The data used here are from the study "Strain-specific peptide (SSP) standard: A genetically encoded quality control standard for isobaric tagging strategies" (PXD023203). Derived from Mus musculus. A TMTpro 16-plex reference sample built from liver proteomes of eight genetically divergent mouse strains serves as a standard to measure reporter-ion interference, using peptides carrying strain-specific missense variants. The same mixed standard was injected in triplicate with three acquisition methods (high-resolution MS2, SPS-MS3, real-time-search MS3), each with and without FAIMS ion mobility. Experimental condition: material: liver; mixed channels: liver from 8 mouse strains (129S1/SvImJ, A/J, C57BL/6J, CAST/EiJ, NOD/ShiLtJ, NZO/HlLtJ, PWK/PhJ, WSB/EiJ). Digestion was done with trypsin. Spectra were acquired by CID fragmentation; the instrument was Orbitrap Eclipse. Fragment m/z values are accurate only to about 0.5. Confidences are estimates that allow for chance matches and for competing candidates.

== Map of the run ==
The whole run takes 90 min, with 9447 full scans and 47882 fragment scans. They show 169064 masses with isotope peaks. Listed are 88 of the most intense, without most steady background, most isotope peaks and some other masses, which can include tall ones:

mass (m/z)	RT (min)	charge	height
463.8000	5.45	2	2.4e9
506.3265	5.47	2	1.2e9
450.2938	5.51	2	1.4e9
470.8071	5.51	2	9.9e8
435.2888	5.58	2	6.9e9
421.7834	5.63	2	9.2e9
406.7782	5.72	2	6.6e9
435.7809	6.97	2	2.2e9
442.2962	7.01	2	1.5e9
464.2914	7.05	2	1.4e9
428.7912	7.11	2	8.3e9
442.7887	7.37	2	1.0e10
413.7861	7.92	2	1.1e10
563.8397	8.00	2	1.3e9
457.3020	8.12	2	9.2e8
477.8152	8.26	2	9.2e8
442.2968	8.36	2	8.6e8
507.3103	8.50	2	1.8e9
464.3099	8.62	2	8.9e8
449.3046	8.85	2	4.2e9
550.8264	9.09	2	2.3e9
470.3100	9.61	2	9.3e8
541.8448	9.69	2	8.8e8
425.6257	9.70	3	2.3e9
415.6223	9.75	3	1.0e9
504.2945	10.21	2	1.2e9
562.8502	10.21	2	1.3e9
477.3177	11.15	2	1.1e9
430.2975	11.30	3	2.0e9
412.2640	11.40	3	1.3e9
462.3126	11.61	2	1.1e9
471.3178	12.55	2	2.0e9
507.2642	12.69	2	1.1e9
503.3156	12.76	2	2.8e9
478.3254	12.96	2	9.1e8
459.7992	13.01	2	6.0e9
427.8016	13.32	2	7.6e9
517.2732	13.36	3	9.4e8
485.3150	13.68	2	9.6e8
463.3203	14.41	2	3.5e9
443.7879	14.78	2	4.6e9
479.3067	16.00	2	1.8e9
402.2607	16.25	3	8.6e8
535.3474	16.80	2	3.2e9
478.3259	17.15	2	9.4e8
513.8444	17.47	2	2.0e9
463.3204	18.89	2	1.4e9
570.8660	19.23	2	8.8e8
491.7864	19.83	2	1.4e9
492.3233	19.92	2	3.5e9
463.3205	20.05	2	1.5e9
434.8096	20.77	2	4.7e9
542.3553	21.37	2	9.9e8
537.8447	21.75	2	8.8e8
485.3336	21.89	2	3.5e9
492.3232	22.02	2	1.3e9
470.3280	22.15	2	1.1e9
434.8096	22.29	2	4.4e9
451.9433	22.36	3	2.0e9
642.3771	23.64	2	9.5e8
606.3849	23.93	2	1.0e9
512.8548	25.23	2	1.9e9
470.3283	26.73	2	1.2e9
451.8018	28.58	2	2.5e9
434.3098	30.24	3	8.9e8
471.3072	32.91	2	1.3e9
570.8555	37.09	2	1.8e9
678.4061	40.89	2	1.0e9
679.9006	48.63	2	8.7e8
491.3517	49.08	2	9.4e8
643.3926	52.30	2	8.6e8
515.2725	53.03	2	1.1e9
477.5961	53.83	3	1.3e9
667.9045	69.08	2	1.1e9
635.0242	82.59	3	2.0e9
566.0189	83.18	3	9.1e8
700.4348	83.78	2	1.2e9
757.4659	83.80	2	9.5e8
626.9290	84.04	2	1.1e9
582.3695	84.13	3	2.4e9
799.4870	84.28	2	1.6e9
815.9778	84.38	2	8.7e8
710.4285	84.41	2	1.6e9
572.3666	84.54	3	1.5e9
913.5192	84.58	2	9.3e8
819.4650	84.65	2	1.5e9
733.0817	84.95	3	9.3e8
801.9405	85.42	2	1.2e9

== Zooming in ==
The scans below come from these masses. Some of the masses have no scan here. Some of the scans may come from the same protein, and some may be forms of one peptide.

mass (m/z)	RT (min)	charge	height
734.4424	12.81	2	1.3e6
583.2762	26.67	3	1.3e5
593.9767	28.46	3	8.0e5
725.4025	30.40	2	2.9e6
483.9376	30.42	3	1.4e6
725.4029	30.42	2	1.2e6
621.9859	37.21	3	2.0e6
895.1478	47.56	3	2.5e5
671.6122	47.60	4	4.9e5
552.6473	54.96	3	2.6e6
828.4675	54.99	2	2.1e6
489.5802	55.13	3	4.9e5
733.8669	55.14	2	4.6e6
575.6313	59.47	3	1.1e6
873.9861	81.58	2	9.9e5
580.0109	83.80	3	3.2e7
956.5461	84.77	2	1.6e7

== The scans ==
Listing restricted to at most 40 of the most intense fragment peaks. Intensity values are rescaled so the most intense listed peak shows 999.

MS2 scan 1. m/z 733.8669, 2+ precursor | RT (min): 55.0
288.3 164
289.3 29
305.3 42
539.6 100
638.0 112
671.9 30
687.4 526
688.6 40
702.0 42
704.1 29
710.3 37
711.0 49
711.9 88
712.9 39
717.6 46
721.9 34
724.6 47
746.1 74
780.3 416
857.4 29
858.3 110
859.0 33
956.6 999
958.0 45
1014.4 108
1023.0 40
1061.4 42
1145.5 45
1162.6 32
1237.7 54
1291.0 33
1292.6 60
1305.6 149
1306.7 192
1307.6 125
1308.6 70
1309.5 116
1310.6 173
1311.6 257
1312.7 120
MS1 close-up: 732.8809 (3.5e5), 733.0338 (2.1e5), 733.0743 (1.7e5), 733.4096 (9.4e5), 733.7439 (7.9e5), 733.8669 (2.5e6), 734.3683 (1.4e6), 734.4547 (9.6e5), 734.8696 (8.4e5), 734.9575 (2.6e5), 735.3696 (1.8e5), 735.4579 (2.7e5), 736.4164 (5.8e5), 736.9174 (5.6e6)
Possible identities:
1. (tmtpro)-TSTADYAMFR (confident)
Protein: Fibrinogen gamma chain (Fgg, Q8VCM7)
Ions assigned:
ion	m/z
y5	687.4
y9	1061.4
b5	780.3
b7 +YA	1014.4
b8 +M	1145.5
b9 +F	1292.6
y2-NH3	305.3

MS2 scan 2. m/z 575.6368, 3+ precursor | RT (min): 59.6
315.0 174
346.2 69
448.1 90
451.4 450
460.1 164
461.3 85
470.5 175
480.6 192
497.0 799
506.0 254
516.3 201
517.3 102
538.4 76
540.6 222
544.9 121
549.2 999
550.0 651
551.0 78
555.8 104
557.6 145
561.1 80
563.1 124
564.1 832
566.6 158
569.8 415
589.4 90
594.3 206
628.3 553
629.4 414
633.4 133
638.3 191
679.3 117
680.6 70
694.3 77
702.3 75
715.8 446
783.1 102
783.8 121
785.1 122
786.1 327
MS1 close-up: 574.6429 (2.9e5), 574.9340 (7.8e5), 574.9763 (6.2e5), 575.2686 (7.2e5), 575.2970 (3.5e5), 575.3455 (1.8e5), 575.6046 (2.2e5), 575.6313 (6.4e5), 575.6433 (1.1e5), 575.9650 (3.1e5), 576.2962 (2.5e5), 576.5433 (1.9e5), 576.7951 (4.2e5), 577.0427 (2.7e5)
Possible identities:
1. (tmtpro)-SAMPFTASPAPSTR (probable)
Protein: PDZ and LIM domain protein 1 (Pdlim1, O70400)
Ions assigned:
ion	m/z
y4	460.1
y6 +PA	628.3
y8 +AS	786.1
y11++ +PFT	566.6
b3 +(tmtpro)-SAM	594.3
b7++	506.0
b8++ +S	549.2
b10++ +PA	633.4
b7-H2O++	497.0
precursor-H2O+++	569.8

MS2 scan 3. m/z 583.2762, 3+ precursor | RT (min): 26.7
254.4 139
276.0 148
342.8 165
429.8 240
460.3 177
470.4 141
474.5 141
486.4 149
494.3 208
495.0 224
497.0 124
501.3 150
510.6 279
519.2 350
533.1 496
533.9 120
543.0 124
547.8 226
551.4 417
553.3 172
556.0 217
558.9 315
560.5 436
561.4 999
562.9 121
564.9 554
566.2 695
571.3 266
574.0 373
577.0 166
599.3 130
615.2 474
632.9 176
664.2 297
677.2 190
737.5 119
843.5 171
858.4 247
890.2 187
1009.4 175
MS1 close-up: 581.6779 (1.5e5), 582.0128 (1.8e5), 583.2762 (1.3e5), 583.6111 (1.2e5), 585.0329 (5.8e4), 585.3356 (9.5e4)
Possible identities:
1. (tmtpro)-NM(ox)YEEEINETR (confident)
Protein: Lamin-B1 (Lmnb1, P14733)
Ions assigned:
ion	m/z
y2 +TR	276.0
y4 +NE	519.2
y7 +EEI	890.2
y8++ +E	510.6
b2 +(tmtpro)-NM(ox)	566.2
b4 +YE	858.4
b5++ +E	494.3
b6++ +E	558.9
b7++ +I	615.2
y8-H2O++ or y4-H2O	501.3

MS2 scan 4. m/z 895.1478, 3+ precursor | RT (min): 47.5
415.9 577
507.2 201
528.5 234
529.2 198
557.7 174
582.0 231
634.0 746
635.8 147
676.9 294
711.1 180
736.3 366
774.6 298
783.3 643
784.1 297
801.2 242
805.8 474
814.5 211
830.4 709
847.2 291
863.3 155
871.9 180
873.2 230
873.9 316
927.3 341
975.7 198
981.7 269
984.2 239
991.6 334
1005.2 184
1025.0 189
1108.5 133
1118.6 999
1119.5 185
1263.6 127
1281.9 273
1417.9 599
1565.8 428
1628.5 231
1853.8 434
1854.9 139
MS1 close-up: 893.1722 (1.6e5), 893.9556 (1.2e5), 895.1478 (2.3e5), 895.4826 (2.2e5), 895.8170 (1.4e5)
Possible identities:
1. (tmtpro)-SLAASGAQQPDSPGGPQPPGQK(tmtpro) (probable)
Protein: Intracellular hyaluronan-binding protein 4 (Habp4, Q9JKS5)
Ions assigned:
ion	m/z
y5	830.4
y5++	415.9
y7++ +PQ	528.5
y10++ +PGG	634.0
y13 +PDS	1565.8
y13++	783.3
y14++ +Q	847.2
y17++ +GAQ	975.7
b9	1118.6
b16++	863.3
b17 +Q	1853.8
b17++	927.3
b19++ +PP	1025.0
b15-H2O++	805.8
b21-H2O++ or b21-NH3++	1108.5
b9 M+1	1119.5
b17 M+1	1854.9

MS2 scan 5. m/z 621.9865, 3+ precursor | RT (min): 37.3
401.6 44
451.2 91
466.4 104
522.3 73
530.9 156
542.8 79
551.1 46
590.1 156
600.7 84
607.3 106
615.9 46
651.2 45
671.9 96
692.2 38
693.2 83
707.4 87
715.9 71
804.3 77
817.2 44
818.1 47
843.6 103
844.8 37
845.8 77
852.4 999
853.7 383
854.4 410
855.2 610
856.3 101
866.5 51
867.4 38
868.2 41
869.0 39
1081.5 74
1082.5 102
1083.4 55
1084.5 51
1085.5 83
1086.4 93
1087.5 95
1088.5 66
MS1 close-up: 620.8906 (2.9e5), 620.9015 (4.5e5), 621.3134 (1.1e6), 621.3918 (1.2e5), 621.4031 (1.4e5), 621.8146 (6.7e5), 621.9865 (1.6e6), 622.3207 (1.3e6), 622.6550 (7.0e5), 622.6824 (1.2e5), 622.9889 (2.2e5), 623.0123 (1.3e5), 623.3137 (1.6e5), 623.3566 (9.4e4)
Possible identities:
1. (tmtpro)-EQLEEEEEAK(tmtpro) plus a sodium ion in place of a proton (+21.982 Da), site not determined (possible)
Protein: Myosin-9 (Myh9, Q8VDD5), if the peptide is right
Ions assigned:
ion	m/z
y1 +K(tmtpro)	451.2
y2 +A	522.3
y3 +E	651.2
y6++ +E(na)EE	530.9
y9++ +QLE	715.9
b4	804.3
b6++ +E(na)E	542.8
b7++ +E	607.3
b8++ +E	671.9
b9++ +A	707.4

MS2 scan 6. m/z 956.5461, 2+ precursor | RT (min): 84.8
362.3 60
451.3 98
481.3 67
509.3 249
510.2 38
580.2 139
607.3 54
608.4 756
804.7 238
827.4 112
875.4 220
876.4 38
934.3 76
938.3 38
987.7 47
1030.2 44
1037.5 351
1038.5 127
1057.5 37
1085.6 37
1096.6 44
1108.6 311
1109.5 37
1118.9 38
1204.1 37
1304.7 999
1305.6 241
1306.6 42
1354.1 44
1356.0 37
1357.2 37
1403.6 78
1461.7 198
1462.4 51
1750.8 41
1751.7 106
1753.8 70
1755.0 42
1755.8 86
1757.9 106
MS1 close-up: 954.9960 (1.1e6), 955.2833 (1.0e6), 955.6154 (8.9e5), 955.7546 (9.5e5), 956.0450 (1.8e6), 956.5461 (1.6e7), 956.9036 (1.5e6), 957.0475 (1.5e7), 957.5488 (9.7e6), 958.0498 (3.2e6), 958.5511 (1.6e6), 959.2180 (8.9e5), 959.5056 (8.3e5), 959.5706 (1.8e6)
Possible identities:
1. (tmtpro)-GFVPVAPIC(cam)TDK(tmtpro) (confident)
Protein: Putative protein-lysine deacylase ABHD14B (Abhd14b, Q8VCR7)
Ions assigned:
ion	m/z
y1 +K(tmtpro)	451.3
y4 +C(cam)TD	827.4
y6 +PI	1037.5
y7 +A	1108.6
y9 +PV	1304.7
y10 +V	1403.6
b1 +(tmtpro)-G	362.3
b2 +F	509.3
b3 +V	608.4
b6 +PVA	875.4
b8 +PI	1085.6
b11 +C(cam)TD	1461.7
a2	481.3
a3	580.2
a8	1057.5
b2 M+1	510.2
b6 M+1	876.4
y6 M+1	1038.5
y7 M+1	1109.5
y9 M+1	1305.6

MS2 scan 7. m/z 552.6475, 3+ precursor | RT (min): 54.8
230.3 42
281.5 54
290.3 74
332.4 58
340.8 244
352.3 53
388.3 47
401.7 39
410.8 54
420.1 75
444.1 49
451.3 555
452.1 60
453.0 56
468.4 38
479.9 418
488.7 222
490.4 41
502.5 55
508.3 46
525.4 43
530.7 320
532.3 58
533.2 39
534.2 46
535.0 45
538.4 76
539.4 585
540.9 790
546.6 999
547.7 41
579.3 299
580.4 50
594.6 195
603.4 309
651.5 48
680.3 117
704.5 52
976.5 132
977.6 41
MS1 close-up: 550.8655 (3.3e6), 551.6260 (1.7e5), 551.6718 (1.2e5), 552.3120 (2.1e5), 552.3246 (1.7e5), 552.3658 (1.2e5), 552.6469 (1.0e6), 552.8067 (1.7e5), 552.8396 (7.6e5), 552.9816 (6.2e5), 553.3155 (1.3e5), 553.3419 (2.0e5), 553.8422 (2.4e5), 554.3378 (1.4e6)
Possible identities:
1. (tmtpro)-PGMIDSATQK(tmtpro) (confident)
Protein: Fibrinogen gamma chain (Fgg, Q8VCM7)
Ions assigned:
ion	m/z
y1 +K(tmtpro)	451.3
y2 +Q	579.3
y2++	290.3
y3 +T	680.3
y3++	340.8
b7	976.5
b7++	488.7
b8++ +T	539.4
b9++ +Q	603.4
b7-H2O++	479.9
b9-H2O++	594.6
precursor-H2O+++	546.6
y2 M+1	580.4
b7 M+1	977.6

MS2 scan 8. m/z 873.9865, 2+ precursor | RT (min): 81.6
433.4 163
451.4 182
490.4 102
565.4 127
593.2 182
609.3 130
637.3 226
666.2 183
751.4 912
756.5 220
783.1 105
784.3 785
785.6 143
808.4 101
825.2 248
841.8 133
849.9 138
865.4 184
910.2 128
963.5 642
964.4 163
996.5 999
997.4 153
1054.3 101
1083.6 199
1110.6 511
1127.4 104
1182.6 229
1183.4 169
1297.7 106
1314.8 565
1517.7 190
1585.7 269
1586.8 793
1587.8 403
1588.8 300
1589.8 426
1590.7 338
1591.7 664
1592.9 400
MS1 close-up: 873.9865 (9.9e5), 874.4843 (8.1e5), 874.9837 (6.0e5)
Possible identities:
1. (tmtpro)-QGFFPDSVNK(tmtpro) (confident)
Protein: Apolipoprotein B-100 (Apob, E9Q414)
Ions assigned:
ion	m/z
y1 +K(tmtpro)	451.4
y2 +N	565.4
y4 +SV	751.4
y6 +PD	963.5
y7 +F	1110.6
y9 +GF	1314.8
b2 +(tmtpro)-QG	490.4
b3 +F	637.3
b4 +F	784.3
b6 +PD	996.5
b7 +S	1083.6
b8 +V	1182.6
y9-NH3	1297.7
a3	609.3
a4	756.5
b1 or y1-H2O	433.4
y6 M+1	964.4
b6 M+1	997.4
b8 M+1	1183.4

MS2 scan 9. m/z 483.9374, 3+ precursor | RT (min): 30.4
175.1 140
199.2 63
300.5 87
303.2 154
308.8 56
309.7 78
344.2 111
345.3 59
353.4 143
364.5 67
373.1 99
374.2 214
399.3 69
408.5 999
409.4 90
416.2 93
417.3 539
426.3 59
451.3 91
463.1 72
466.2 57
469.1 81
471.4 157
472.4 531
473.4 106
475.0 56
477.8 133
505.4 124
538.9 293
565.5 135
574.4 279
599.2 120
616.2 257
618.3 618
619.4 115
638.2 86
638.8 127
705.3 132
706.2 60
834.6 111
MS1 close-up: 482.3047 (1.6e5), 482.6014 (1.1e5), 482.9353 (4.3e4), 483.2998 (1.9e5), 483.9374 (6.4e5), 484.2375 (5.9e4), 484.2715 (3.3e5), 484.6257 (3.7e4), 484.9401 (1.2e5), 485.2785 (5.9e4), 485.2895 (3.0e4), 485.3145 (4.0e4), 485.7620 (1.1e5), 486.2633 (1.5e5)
Possible identities:
1. (tmtpro)-LSISEQNAQR (confident)
Protein: Apolipoprotein B-100 (Apob, E9Q414)
Ions assigned:
ion	m/z
y1 +R	175.1
y2 +Q	303.2
y3 +A	374.2
y5 +QN	616.2
y5++	308.8
y6++ +E	373.1
b2 +(tmtpro)-LS	505.4
b3 +I	618.3
b3++	309.7
b4 +S	705.3
b4++	353.4
b5 +E	834.6
b7++ +QN	538.9
b8++ +A	574.4
b9++ +Q	638.8
b8-H2O++	565.5
b3 M+1	619.4
b4 M+1	706.2

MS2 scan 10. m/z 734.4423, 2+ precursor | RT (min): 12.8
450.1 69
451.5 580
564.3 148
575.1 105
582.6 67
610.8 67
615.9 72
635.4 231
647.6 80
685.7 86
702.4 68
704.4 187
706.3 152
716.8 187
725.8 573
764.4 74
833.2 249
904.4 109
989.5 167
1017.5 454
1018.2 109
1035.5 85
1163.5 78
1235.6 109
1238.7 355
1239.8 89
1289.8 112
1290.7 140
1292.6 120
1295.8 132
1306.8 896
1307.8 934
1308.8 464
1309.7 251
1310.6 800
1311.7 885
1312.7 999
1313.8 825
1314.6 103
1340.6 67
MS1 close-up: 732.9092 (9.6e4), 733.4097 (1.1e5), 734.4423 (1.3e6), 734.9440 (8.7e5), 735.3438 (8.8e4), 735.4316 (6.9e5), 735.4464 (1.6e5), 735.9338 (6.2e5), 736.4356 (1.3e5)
Possible identities:
1. (tmtpro)-NREEAIK(tmtpro) (confident)
Protein: Myosin-9 (Myh9, Q8VDD5)
Ions assigned:
ion	m/z
y1 +K(tmtpro)	451.5
y2 +I	564.3
y3 +A	635.4
y4 +E	764.4
b2 +(tmtpro)-NR	575.1
b3 +E	704.4
b4 +E	833.2
b5 +A	904.4
b6 +I	1017.5
a6	989.5
precursor-H2O++	725.8

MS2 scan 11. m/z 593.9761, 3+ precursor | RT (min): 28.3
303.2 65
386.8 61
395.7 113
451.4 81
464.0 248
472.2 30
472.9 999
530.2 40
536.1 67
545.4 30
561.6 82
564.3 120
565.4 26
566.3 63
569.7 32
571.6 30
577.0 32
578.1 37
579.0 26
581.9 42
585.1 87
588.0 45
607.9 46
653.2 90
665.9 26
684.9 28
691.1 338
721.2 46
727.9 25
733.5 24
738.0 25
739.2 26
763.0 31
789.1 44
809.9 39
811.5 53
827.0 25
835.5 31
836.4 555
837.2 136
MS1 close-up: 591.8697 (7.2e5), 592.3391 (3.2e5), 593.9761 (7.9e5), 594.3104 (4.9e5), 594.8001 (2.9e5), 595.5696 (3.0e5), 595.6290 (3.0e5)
Possible identities:
1. (tmtpro)-TWEDPGHSDK(tmtpro) (confident)
Protein: Inorganic pyrophosphatase (Ppa1, Q9D819)
Ions assigned:
ion	m/z
y1 +K(tmtpro)	451.4
y2 +D	566.3
y3 +S	653.2
y4++ +H	395.7
y6++ +PG	472.9
y7++ +D	530.2
b3 +(tmtpro)-TWE	721.2
b4 +D	836.4
b8++	607.9
y6-H2O++	464.0
b7++ or a2	564.3
b4 M+1	837.2

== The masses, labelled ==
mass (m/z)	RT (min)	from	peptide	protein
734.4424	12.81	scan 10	(tmtpro)-NREEAIK(tmtpro)	Myh9
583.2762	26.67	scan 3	(tmtpro)-NM(ox)YEEEINETR	Lmnb1
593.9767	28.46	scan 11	(tmtpro)-TWEDPGHSDK(tmtpro)	Ppa1
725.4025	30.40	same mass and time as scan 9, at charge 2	(tmtpro)-LSISEQNAQR	Apob
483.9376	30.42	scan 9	(tmtpro)-LSISEQNAQR	Apob
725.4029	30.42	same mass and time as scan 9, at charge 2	(tmtpro)-LSISEQNAQR	Apob
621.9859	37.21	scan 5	(tmtpro)-EQLEEEEEAK(tmtpro) and a sodium ion in place of a proton (+21.982 Da), position not fixed by the fragments (only a guess)	Myh9, if the peptide is right
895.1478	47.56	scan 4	(tmtpro)-SLAASGAQQPDSPGGPQPPGQK(tmtpro)	Habp4
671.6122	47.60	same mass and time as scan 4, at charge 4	(tmtpro)-SLAASGAQQPDSPGGPQPPGQK(tmtpro)	Habp4
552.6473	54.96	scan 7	(tmtpro)-PGMIDSATQK(tmtpro)	Fgg
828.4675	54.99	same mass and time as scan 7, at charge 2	(tmtpro)-PGMIDSATQK(tmtpro)	Fgg
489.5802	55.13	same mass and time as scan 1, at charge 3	(tmtpro)-TSTADYAMFR	Fgg
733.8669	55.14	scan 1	(tmtpro)-TSTADYAMFR	Fgg
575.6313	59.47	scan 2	(tmtpro)-SAMPFTASPAPSTR	Pdlim1
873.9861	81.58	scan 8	(tmtpro)-QGFFPDSVNK(tmtpro)	Apob
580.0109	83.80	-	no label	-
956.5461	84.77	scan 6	(tmtpro)-GFVPVAPIC(cam)TDK(tmtpro)	Abhd14b

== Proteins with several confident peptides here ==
- Scans 1 and 7: 2 peptides of Fibrinogen gamma chain (Fgg, Q8VCM7). These scans cover residues 101-110 and 282-291 of its 436 residues.
- Scans 8 and 9: 2 peptides of Apolipoprotein B-100 (Apob, E9Q414). These scans cover residues 335-344 and 708-717 of its 4505 residues.